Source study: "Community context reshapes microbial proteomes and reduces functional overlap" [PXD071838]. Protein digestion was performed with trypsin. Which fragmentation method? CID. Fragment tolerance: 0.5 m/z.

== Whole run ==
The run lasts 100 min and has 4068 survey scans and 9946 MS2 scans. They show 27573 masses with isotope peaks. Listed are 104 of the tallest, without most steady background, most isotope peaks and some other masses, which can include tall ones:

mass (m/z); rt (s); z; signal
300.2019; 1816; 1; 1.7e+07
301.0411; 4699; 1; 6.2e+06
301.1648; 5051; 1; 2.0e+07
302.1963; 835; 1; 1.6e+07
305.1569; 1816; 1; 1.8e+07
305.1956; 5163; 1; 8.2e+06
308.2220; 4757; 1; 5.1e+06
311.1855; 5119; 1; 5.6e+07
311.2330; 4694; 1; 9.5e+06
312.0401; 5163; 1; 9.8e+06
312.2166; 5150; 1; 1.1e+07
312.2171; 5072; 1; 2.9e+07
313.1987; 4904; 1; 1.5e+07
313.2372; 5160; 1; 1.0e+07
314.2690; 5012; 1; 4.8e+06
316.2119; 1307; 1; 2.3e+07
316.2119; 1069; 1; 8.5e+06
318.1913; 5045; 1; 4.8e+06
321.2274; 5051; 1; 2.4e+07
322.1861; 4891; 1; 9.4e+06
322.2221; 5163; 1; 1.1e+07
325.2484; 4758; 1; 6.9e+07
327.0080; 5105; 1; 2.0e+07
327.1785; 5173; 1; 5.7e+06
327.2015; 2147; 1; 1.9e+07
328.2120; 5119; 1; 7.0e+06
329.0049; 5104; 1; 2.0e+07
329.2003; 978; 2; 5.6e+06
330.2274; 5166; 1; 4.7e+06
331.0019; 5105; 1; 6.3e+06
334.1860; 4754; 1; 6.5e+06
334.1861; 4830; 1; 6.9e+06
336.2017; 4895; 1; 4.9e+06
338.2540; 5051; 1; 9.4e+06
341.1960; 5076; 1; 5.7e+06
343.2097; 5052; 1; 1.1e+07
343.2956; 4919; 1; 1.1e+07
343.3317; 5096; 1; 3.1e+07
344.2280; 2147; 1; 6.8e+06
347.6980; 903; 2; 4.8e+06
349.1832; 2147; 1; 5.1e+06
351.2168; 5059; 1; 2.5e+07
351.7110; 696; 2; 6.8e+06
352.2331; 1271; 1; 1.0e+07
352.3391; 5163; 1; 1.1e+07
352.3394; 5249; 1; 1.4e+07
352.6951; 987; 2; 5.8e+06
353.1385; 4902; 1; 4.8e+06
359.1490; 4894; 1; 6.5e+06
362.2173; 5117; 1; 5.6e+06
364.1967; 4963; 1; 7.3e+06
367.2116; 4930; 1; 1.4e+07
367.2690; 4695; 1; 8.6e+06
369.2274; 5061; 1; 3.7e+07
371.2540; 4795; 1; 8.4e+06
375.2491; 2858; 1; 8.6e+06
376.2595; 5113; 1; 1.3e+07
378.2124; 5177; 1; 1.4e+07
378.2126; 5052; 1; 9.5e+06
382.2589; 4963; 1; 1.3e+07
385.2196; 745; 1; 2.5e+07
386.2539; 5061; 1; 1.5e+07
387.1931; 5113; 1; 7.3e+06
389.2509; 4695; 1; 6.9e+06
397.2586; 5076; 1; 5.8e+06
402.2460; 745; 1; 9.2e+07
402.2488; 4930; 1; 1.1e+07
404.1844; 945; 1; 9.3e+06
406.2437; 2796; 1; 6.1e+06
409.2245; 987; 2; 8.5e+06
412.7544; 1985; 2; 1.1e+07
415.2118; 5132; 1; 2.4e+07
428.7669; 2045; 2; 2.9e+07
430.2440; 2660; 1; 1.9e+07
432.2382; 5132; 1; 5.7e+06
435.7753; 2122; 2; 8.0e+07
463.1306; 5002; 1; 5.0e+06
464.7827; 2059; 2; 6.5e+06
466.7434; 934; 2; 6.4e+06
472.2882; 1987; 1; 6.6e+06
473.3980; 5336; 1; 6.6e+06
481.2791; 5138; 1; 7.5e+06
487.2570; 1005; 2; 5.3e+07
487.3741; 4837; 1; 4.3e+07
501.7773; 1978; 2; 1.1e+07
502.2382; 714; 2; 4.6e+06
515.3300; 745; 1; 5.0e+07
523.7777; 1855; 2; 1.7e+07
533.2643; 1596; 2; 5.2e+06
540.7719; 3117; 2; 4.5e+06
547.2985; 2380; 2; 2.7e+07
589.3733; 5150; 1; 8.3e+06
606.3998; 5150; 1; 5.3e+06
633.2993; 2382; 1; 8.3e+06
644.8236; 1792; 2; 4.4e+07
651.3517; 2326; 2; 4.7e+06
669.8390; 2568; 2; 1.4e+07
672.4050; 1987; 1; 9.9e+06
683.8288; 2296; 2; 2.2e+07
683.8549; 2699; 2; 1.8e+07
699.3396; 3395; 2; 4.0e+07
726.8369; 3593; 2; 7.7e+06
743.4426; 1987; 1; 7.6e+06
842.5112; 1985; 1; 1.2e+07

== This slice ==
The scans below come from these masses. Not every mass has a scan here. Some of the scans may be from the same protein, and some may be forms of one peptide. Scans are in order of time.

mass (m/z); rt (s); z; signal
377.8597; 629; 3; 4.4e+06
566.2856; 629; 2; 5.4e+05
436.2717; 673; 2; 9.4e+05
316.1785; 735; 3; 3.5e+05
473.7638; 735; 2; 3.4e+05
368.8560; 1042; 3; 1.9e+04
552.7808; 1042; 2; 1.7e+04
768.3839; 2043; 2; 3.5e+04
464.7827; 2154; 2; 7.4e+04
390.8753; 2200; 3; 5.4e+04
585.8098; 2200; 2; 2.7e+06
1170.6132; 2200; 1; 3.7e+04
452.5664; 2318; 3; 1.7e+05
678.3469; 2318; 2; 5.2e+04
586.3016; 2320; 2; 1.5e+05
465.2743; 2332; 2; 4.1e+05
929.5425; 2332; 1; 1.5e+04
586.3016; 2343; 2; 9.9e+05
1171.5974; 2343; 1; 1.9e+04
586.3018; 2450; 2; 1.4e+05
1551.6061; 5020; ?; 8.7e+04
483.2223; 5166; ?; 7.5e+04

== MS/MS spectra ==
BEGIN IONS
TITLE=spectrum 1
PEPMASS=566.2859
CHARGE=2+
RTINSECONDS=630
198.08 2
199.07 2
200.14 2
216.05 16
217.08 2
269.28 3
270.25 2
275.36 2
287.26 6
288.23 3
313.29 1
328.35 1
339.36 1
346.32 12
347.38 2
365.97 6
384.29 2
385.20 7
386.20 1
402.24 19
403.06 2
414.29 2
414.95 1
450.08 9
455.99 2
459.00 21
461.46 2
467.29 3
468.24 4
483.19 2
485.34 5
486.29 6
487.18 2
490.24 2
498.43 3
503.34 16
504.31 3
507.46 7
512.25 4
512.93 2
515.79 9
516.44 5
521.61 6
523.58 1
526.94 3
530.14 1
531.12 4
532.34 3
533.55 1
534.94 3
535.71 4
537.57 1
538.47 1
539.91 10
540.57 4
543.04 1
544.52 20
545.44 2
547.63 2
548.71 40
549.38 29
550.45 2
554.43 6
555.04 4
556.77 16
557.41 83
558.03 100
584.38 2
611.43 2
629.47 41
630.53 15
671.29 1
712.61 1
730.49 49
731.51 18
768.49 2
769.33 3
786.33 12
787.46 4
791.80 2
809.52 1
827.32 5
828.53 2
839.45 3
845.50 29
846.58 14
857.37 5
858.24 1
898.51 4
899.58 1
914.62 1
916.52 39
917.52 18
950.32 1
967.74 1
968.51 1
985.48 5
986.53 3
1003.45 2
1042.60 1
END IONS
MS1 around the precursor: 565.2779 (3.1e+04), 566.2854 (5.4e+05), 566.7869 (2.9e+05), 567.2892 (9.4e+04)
Rank 1: TNADTPADAKK
Posterior probability: 0.99
Runners-up: none
From: Pyruvate, phosphate dikinase (SAMN02745229_00955, A0A1M5W8Z3, Butyrivibrio fibrisolvens)
Fragment matches:
mz,ion
199.07,b2-17
216.05,b2
269.28,b3-18
287.26,b3
346.32,y3
384.29,b4-18
385.20,b4-17
386.20,b4-17+i
402.24,b4
403.06,b4+i
459.00,y9(2+)
485.34,b5-18
486.29,b5-17
487.18,b5-17+i
503.34,b5
504.31,b5+i
515.79,y10(2+)
557.41,prec-18(2+)
611.43,y6-18
629.47,y6
630.53,y6+i
730.49,y7
731.51,y7+i
769.33,b8-17
786.33,b8
787.46,b8+i
839.45,b9-18
845.50,y8
846.58,y8+i
857.37,b9
858.24,b9+i
898.51,y9-18
916.52,y9
917.52,y9+i
985.48,b10
986.53,b10+i

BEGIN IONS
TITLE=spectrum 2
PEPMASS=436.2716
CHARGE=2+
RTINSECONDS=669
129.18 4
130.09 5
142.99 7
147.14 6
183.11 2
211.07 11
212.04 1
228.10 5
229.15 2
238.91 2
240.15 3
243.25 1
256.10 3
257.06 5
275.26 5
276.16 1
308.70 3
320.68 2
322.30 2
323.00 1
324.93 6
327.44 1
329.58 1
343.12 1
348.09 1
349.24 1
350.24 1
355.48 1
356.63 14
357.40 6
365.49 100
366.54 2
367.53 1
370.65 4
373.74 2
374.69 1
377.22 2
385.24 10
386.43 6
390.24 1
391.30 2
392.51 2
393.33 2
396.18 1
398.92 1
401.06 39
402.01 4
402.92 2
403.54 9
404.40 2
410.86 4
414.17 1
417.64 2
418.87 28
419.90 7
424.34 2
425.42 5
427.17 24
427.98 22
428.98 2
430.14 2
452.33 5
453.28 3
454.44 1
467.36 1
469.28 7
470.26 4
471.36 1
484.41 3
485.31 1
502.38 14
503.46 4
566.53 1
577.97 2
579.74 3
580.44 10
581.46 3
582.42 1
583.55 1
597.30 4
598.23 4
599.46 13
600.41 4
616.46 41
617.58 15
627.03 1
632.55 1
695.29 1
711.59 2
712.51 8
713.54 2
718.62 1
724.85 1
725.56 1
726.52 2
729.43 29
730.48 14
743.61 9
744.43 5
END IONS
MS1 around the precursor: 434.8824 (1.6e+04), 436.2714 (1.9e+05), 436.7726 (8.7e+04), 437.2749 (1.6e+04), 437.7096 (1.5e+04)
Rank 1: AALNVQKK
Posterior probability: 0.50
Runners-up: AAINVQKK (0.50)
The I/L forms fit the peaks equally well.
From: Pyruvate, phosphate dikinase (SAMN02745229_00955, A0A1M5W8Z3, Butyrivibrio fibrisolvens)
Fragment matches (top candidate):
mz,ion
130.09,y1-17
142.99,b2
147.14,y1
228.10,a3
256.10,b3
275.26,y2
365.49,y6(2+)
385.24,y3-18
401.06,y7(2+)
403.54,y3
404.40,y3+i
427.17,prec-18(2+)
452.33,b5-17
469.28,b5
502.38,y4
503.46,y4+i
580.44,b6-17
581.46,b6-17+i
597.30,b6
599.46,y5-17
600.41,y5-17+i
616.46,y5
617.58,y5+i
712.51,y6-17
713.54,y6-17+i
729.43,y6
730.48,y6+i

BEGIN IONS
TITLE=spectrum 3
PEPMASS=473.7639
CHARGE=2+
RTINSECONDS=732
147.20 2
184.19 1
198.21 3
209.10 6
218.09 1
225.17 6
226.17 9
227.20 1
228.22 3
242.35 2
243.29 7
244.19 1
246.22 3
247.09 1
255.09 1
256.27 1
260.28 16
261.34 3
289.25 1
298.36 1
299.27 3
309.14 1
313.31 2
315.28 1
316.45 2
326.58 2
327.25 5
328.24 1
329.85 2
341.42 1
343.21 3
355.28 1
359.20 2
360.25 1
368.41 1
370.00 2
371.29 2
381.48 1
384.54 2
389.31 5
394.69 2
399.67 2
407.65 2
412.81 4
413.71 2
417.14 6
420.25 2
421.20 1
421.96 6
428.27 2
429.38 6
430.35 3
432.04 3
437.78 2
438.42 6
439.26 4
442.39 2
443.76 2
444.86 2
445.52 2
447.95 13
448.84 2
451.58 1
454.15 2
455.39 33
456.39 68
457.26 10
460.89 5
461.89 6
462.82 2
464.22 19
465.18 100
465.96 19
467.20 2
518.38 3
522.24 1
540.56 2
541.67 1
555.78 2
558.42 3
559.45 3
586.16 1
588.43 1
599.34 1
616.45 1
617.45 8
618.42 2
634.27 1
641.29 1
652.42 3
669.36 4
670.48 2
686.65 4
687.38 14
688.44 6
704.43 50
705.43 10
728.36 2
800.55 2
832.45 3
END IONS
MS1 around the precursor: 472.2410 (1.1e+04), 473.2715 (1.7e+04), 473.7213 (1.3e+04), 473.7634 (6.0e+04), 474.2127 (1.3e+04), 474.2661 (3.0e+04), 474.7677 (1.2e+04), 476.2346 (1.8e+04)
Rank 1: NKSVEEIK
Posterior probability: 0.99
Runners-up: none
From: Pyruvate, phosphate dikinase (SAMN02745229_00955, A0A1M5W8Z3, Butyrivibrio fibrisolvens)
Fragment matches:
mz,ion
147.20,y1
225.17,b2-18
226.17,b2-17
260.28,y2
389.31,y3
429.38,b4
465.18,prec-18(2+)
518.38,y4
558.42,b5
617.45,y5
618.42,y5+i
669.36,b6-18
687.38,b6
688.44,b6+i
704.43,y6
705.43,y6+i
800.55,b7

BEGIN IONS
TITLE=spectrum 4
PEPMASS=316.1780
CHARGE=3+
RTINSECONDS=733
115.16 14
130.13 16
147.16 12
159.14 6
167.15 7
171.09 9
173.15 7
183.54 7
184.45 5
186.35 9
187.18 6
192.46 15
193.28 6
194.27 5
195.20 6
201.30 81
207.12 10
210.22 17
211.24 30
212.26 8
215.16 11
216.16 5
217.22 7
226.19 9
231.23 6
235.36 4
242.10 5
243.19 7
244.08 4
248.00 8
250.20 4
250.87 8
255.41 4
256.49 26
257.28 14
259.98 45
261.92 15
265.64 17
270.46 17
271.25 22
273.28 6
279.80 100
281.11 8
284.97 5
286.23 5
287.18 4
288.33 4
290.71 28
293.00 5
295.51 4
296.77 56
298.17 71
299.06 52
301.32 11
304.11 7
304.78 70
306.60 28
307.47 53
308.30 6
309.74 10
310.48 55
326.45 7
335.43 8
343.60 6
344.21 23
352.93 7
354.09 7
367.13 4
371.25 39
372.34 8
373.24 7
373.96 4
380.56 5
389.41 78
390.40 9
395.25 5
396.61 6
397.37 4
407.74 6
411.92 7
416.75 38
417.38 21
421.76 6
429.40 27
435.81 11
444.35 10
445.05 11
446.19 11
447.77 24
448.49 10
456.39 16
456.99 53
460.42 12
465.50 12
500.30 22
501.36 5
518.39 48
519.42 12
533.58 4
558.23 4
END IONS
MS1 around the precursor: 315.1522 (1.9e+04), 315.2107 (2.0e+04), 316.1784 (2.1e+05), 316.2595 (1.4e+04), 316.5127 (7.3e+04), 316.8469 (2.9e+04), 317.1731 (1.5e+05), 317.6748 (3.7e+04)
Same neutral mass as scan 3, in a different charge state and at about the same time. Recurring here: scan 3's b4, y1, y3 and y4.
Rank 1: NKSVEEIK
Posterior probability: 0.95
Runners-up: none
From: Pyruvate, phosphate dikinase (SAMN02745229_00955, A0A1M5W8Z3, Butyrivibrio fibrisolvens)
Fragment matches:
mz,ion
147.16,y1
215.16,b4(2+) or a2
226.19,b2-17
259.98,y4(2+)
279.80,b5(2+)
310.48,prec-18(3+)
389.41,y3
390.40,y3+i
416.75,y7(2+)
429.40,b4
518.39,y4
519.42,y4+i

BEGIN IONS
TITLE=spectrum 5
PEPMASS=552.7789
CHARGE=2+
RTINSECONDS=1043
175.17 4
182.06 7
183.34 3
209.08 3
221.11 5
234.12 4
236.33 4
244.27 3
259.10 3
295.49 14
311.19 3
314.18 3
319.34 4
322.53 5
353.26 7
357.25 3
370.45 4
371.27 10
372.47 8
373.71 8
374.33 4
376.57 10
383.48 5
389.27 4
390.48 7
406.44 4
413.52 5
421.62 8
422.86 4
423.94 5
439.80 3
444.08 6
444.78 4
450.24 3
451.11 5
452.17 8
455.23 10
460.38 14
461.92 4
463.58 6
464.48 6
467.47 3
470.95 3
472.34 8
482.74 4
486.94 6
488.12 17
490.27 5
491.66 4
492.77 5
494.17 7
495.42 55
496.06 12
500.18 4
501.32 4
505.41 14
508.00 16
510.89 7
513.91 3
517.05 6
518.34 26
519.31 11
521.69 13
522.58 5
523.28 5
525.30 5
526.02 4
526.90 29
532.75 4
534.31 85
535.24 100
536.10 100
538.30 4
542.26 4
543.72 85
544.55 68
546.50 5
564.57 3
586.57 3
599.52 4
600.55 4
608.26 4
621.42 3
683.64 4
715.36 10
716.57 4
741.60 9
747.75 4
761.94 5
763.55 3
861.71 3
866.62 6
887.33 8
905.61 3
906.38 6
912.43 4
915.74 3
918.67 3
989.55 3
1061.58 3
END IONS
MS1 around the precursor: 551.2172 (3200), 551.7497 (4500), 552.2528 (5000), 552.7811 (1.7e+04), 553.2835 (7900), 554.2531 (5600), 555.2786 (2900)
Rank 1: DAGDKIDATAK
Posterior probability: 0.98
Runners-up: none
From: Chaperone protein DnaK (dnaK, A0A1M5Z975, Butyrivibrio fibrisolvens)
Fragment matches:
mz,ion
319.34,y3
373.71,y7(2+)
488.12,y5-17
495.42,y10(2+)
505.41,y5
543.72,prec-18(2+)
715.36,b7
887.33,b9
989.55,y10

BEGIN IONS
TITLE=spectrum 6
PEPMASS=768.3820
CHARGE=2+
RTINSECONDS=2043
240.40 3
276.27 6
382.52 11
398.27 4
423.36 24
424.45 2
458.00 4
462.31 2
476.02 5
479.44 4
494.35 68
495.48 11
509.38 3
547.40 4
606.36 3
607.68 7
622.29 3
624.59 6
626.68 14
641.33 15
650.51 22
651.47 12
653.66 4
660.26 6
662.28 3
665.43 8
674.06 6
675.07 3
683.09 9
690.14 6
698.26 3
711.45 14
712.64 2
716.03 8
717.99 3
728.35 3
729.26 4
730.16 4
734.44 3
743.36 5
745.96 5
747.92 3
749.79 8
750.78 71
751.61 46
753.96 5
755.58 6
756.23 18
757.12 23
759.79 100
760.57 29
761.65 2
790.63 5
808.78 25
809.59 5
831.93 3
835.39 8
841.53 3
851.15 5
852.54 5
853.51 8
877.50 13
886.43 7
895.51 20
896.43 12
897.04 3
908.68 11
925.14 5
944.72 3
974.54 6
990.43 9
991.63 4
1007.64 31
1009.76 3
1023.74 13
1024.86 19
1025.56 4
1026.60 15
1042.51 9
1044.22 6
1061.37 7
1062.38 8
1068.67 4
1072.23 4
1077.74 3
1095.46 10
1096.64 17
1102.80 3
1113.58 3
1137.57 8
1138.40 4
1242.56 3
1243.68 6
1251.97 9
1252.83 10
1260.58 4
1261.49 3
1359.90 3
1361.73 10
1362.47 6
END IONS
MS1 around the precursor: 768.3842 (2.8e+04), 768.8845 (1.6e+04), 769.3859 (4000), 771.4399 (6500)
Rank 1: GNLNNQSGTGVAFTR
Posterior probability: 0.99
Runners-up: none
From: Pyruvate, phosphate dikinase (SAMN02745229_00955, A0A1M5W8Z3, Butyrivibrio fibrisolvens)
Fragment matches:
mz,ion
276.27,y2
423.36,y3
424.45,y3+i
494.35,y4
626.68,y12(2+)
641.33,b6
650.51,y6
651.47,y6+i
683.09,y13(2+)
711.45,b7-17
712.64,b7-17+i
728.35,b7
734.44,y7-17
759.79,prec-18(2+)
790.63,y8-18
808.78,y8
809.59,y8+i
877.50,y9-18
886.43,b9
895.51,y9
896.43,y9+i
1023.74,y10
1025.56,b11-17
1042.51,b11
1096.64,b12-17
1113.58,b12
1137.57,y11
1138.40,y11+i
1243.68,b13-17
1251.97,y12
1260.58,b13
1261.49,b13+i
1361.73,b14

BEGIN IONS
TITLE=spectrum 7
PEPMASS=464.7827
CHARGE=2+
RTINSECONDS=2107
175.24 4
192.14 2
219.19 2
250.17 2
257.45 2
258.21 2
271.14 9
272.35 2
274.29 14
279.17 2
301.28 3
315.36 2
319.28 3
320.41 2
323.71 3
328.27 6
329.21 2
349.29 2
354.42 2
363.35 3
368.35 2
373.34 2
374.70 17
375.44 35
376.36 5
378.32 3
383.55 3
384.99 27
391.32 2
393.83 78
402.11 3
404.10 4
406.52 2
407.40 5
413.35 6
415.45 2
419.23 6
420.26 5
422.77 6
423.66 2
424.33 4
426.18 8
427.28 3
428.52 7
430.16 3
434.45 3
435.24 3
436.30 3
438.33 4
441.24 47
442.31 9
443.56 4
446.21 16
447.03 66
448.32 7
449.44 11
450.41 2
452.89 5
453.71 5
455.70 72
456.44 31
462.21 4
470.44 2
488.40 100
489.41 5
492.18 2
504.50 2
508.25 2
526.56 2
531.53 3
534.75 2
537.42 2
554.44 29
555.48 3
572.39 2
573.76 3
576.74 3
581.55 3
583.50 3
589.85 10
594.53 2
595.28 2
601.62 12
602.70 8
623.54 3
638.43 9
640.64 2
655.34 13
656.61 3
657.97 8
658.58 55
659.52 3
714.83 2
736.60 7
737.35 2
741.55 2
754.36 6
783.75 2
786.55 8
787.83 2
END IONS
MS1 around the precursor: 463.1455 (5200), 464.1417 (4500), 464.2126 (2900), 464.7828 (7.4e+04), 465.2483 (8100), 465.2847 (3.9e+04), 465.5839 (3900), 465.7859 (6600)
Rank 1: AAQGILTVR
Posterior probability: 0.99
Runners-up: none
From: Pyruvate, phosphate dikinase (SAMN02745229_00955, A0A1M5W8Z3, Butyrivibrio fibrisolvens)
Fragment matches:
mz,ion
175.24,y1
271.14,b3
274.29,y2
328.27,b4
375.44,y3
376.36,y3+i
384.99,y7-18(2+)
393.83,y7(2+)
424.33,b5-17
441.24,b5
442.31,b5+i
455.70,prec-18(2+)
488.40,y4
489.41,y4+i
537.42,b6-17
554.44,b6
555.48,b6+i
583.50,y5-18
601.62,y5
638.43,b7-17
655.34,b7
658.58,y6
659.52,y6+i
736.60,b8-18
786.55,y7

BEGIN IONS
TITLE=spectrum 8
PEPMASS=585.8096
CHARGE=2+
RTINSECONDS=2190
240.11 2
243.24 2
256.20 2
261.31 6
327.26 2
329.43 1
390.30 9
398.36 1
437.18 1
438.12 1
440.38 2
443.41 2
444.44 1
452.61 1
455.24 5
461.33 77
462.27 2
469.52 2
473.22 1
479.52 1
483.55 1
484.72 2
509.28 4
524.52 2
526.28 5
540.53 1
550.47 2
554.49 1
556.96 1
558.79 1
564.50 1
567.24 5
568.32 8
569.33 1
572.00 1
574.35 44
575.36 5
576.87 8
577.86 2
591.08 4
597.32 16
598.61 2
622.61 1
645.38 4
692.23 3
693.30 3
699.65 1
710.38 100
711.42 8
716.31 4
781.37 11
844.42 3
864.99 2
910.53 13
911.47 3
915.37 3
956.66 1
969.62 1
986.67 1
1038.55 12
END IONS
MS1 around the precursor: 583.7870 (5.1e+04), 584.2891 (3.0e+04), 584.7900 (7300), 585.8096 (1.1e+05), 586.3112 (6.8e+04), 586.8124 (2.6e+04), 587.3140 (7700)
Rank 1: LAAAQAAIAEQN
Posterior probability: 0.99
Runners-up: none
From: Pyruvate, phosphate dikinase (SAMN02745229_00955, A0A1M5W8Z3, Butyrivibrio fibrisolvens)
Fragment matches:
mz,ion
256.20,b3
261.31,y2
327.26,b4
390.30,y3
455.24,b5
461.33,y4
462.27,y4+i
509.28,b6-17
526.28,b6
574.35,y5
575.36,y5+i
576.87,prec-18(2+)
597.32,b7
645.38,y6
710.38,b8
711.42,b8+i
716.31,y7
781.37,b9
844.42,y8
910.53,b10
911.47,b10+i
915.37,y9
1038.55,b11

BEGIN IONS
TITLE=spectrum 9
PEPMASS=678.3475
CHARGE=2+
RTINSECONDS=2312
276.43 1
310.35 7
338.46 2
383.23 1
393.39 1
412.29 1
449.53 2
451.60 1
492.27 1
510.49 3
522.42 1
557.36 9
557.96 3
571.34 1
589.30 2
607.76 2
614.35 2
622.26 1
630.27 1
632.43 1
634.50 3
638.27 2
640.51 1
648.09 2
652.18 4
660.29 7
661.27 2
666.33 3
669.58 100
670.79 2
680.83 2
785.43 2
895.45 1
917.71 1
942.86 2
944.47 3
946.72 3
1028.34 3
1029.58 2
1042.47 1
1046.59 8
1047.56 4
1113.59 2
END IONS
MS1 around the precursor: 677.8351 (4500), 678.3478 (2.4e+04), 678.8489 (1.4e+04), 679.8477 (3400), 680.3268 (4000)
Rank 1: ELAEQFKAEYK
Posterior probability: 0.99
Runners-up: none
From: Pyruvate, phosphate dikinase (SAMN02745229_00955, A0A1M5W8Z3, Butyrivibrio fibrisolvens)
Fragment matches:
mz,ion
310.35,y2
510.49,y4
557.36,y9(2+)
638.27,y5
669.58,prec-18(2+)
785.43,y6
1046.59,b9
1047.56,b9+i
1113.59,y9

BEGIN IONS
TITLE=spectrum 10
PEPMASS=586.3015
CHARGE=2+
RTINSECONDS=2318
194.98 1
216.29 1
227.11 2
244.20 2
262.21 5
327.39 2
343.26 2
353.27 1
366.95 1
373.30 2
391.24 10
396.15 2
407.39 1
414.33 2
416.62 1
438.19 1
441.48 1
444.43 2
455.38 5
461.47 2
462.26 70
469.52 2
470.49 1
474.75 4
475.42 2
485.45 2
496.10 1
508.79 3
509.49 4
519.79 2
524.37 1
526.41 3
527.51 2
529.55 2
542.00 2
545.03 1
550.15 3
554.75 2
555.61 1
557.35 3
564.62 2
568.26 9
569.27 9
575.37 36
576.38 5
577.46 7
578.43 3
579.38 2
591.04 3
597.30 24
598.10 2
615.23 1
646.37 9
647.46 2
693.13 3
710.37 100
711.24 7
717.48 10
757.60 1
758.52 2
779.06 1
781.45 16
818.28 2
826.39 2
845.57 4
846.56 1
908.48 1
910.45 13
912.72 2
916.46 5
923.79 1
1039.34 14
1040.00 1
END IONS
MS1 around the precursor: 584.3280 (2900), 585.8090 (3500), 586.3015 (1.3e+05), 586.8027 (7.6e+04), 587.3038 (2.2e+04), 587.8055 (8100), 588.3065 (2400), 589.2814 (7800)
Compared with scan 8, this peptide measures about 0.98 Da heavier. Recurring here: that scan's b4, b5, b6, b7, b8, b9 and b10.
Rank 1: LAAAQAAIAEQ[Deamidated]N
Posterior probability: 0.55
Runners-up: LAAAQAAIAEQN[Deamidated] (0.45)
The fragments leave the site open.
From: Pyruvate, phosphate dikinase (SAMN02745229_00955, A0A1M5W8Z3, Butyrivibrio fibrisolvens)
Fragment matches (top candidate):
mz,ion
262.21,y2
327.39,b4
373.30,y3-18
391.24,y3
455.38,b5
462.26,y4
509.49,b6-17
526.41,b6
557.35,y5-18
569.27,a7
575.37,y5
576.38,y5+i
577.46,prec-18(2+)
597.30,b7
598.10,b7+i
646.37,y6
647.46,y6+i
710.37,b8
711.24,b8+i
717.48,y7
781.45,b9
845.57,y8
846.56,y8+i
910.45,b10
916.46,y9
1039.34,b11

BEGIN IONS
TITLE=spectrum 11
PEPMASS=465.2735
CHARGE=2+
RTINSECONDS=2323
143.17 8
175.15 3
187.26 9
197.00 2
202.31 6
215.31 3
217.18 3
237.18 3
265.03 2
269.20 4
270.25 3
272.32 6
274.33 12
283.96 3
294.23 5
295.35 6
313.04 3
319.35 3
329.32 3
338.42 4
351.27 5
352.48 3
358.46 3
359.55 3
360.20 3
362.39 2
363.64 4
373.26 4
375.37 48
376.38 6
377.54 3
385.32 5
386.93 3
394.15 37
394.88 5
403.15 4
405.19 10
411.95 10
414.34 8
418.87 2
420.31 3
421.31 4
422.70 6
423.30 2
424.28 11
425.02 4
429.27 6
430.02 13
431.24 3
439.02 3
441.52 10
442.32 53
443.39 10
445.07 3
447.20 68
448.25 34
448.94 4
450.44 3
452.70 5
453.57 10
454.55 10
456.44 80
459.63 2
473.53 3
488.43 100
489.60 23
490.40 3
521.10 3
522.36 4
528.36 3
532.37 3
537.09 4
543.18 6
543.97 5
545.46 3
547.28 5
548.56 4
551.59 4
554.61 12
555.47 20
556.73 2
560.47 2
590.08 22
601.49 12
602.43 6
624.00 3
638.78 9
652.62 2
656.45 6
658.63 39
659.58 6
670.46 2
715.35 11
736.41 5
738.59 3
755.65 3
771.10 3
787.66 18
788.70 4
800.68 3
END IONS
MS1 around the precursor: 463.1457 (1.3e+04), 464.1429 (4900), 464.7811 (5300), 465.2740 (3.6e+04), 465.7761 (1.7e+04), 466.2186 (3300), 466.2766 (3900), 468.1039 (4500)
Against scan 7, this peptide measures about 0.98 Da heavier. Recurring here: scan 7's y1, y2, y3, y4, y5 and y6.
Rank 1: AAQ[Deamidated]GILTVR
Posterior probability: 0.99
Runners-up: none
From: Pyruvate, phosphate dikinase (SAMN02745229_00955, A0A1M5W8Z3, Butyrivibrio fibrisolvens)
Fragment matches:
mz,ion
143.17,b2
175.15,y1
272.32,b3
274.33,y2
329.32,b4
375.37,y3
376.38,y3+i
414.34,a5
424.28,b5-18
430.02,y8(2+)
442.32,b5
443.39,b5+i
456.44,prec-18(2+)
488.43,y4
489.60,y4+i
555.47,b6
601.49,y5
602.43,y5+i
656.45,b7
658.63,y6
659.58,y6+i
755.65,b8
787.66,y7
788.70,y7+i

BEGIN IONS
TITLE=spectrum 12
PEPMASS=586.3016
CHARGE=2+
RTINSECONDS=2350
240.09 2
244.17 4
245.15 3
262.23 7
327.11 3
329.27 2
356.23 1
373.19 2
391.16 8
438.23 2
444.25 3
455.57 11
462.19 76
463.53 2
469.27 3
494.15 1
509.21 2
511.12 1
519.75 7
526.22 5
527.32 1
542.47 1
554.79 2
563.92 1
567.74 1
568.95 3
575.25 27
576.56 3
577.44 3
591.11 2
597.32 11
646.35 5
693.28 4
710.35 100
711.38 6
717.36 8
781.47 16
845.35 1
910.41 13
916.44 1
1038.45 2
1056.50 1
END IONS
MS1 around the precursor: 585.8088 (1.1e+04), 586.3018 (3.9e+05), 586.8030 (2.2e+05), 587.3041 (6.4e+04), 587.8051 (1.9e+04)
Compared with scan 8, the neutral mass is about 0.98 Da heavier. Shared peaks include that scan's b4, b6, b7, b8, b9, b10 and b11.
Rank 1: LAAAQAAIAEQN[Deamidated]
Posterior probability: 0.98
Runners-up: none
From: Pyruvate, phosphate dikinase (SAMN02745229_00955, A0A1M5W8Z3, Butyrivibrio fibrisolvens)
Fragment matches:
mz,ion
244.17,y2-18
262.23,y2
327.11,b4
373.19,y3-18
391.16,y3
438.23,b5-17
444.25,y4-18
462.19,y4
526.22,b6
527.32,b6+i
575.25,y5
577.44,prec-18(2+)
597.32,b7
646.35,y6
710.35,b8
711.38,b8+i
717.36,y7
781.47,b9
910.41,b10
1038.45,b11

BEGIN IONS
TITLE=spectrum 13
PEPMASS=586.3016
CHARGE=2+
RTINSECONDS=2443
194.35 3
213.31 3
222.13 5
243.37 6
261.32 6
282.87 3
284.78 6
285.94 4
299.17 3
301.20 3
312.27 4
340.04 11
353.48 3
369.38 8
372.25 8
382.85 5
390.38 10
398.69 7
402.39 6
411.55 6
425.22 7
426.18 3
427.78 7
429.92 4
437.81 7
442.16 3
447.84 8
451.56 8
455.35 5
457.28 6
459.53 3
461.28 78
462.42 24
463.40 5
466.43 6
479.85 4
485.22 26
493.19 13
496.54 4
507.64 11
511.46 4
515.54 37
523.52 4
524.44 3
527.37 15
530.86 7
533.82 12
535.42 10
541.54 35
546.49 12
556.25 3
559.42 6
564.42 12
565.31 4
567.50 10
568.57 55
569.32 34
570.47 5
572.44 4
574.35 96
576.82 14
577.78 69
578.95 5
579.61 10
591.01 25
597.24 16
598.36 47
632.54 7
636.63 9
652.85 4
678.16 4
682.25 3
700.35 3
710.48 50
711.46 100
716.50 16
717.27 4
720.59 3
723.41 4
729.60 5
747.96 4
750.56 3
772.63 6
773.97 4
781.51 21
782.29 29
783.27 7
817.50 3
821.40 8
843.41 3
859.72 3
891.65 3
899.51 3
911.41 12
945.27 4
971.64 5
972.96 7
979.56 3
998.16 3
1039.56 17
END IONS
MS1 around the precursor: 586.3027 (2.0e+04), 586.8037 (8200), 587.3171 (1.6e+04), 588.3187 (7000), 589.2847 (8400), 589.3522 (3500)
Compared with scan 8, this peptide measures about 0.98 Da heavier. Shared peaks include scan 8's y2, y3, y4, y5 and y7.
Rank 1: LAAAQ[Deamidated]AAIAEQN
Posterior probability: 0.90
Runners-up: none
From: Pyruvate, phosphate dikinase (SAMN02745229_00955, A0A1M5W8Z3, Butyrivibrio fibrisolvens)
Fragment matches:
mz,ion
261.32,y2
299.17,a4
372.25,y3-18
390.38,y3
461.28,y4
462.42,y4+i
527.37,b6
574.35,y5
577.78,prec-18(2+)
598.36,b7
711.46,b8
716.50,y7
899.51,y9-17
911.41,b10
1039.56,b11

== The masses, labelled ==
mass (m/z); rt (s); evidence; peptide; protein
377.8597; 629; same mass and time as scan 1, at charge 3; TNADTPADAKK; Pyruvate, phosphate dikinase (A0A1M5W8Z3)
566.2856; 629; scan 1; TNADTPADAKK; Pyruvate, phosphate dikinase (A0A1M5W8Z3)
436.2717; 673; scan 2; AALNVQKK (I or L uncertain); Pyruvate, phosphate dikinase (A0A1M5W8Z3)
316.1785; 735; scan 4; NKSVEEIK; Pyruvate, phosphate dikinase (A0A1M5W8Z3)
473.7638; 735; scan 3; NKSVEEIK; Pyruvate, phosphate dikinase (A0A1M5W8Z3)
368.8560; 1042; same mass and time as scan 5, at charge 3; DAGDKIDATAK; dnaK
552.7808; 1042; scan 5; DAGDKIDATAK; dnaK
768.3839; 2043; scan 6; GNLNNQSGTGVAFTR; Pyruvate, phosphate dikinase (A0A1M5W8Z3)
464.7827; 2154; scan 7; AAQGILTVR; Pyruvate, phosphate dikinase (A0A1M5W8Z3)
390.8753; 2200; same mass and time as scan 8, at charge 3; LAAAQAAIAEQN; Pyruvate, phosphate dikinase (A0A1M5W8Z3)
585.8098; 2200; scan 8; LAAAQAAIAEQN; Pyruvate, phosphate dikinase (A0A1M5W8Z3)
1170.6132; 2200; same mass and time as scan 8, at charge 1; LAAAQAAIAEQN; Pyruvate, phosphate dikinase (A0A1M5W8Z3)
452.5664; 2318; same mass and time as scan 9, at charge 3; ELAEQFKAEYK; Pyruvate, phosphate dikinase (A0A1M5W8Z3)
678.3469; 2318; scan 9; ELAEQFKAEYK; Pyruvate, phosphate dikinase (A0A1M5W8Z3)
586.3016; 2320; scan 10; LAAAQAAIAEQ[Deamidated]N (site uncertain); Pyruvate, phosphate dikinase (A0A1M5W8Z3)
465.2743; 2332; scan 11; AAQ[Deamidated]GILTVR; Pyruvate, phosphate dikinase (A0A1M5W8Z3)
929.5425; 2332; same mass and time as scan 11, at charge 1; AAQ[Deamidated]GILTVR; Pyruvate, phosphate dikinase (A0A1M5W8Z3)
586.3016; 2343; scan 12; LAAAQAAIAEQN[Deamidated]; Pyruvate, phosphate dikinase (A0A1M5W8Z3)
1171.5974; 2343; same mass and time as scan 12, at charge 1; LAAAQAAIAEQN[Deamidated]; Pyruvate, phosphate dikinase (A0A1M5W8Z3)
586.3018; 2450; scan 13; LAAAQ[Deamidated]AAIAEQN; Pyruvate, phosphate dikinase (A0A1M5W8Z3)
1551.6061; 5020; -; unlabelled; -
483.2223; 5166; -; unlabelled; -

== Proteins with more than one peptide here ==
- Scans 1, 2, 3, 4, 6, 7, 8, 9, 10, 11, 12 and 13: 7 peptides of Pyruvate, phosphate dikinase (SAMN02745229_00955, A0A1M5W8Z3, Butyrivibrio fibrisolvens). These scans cover residues 182-192, 248-262, 444-452, 541-551, 645-652, 690-697 and 868-879 of its 879 residues.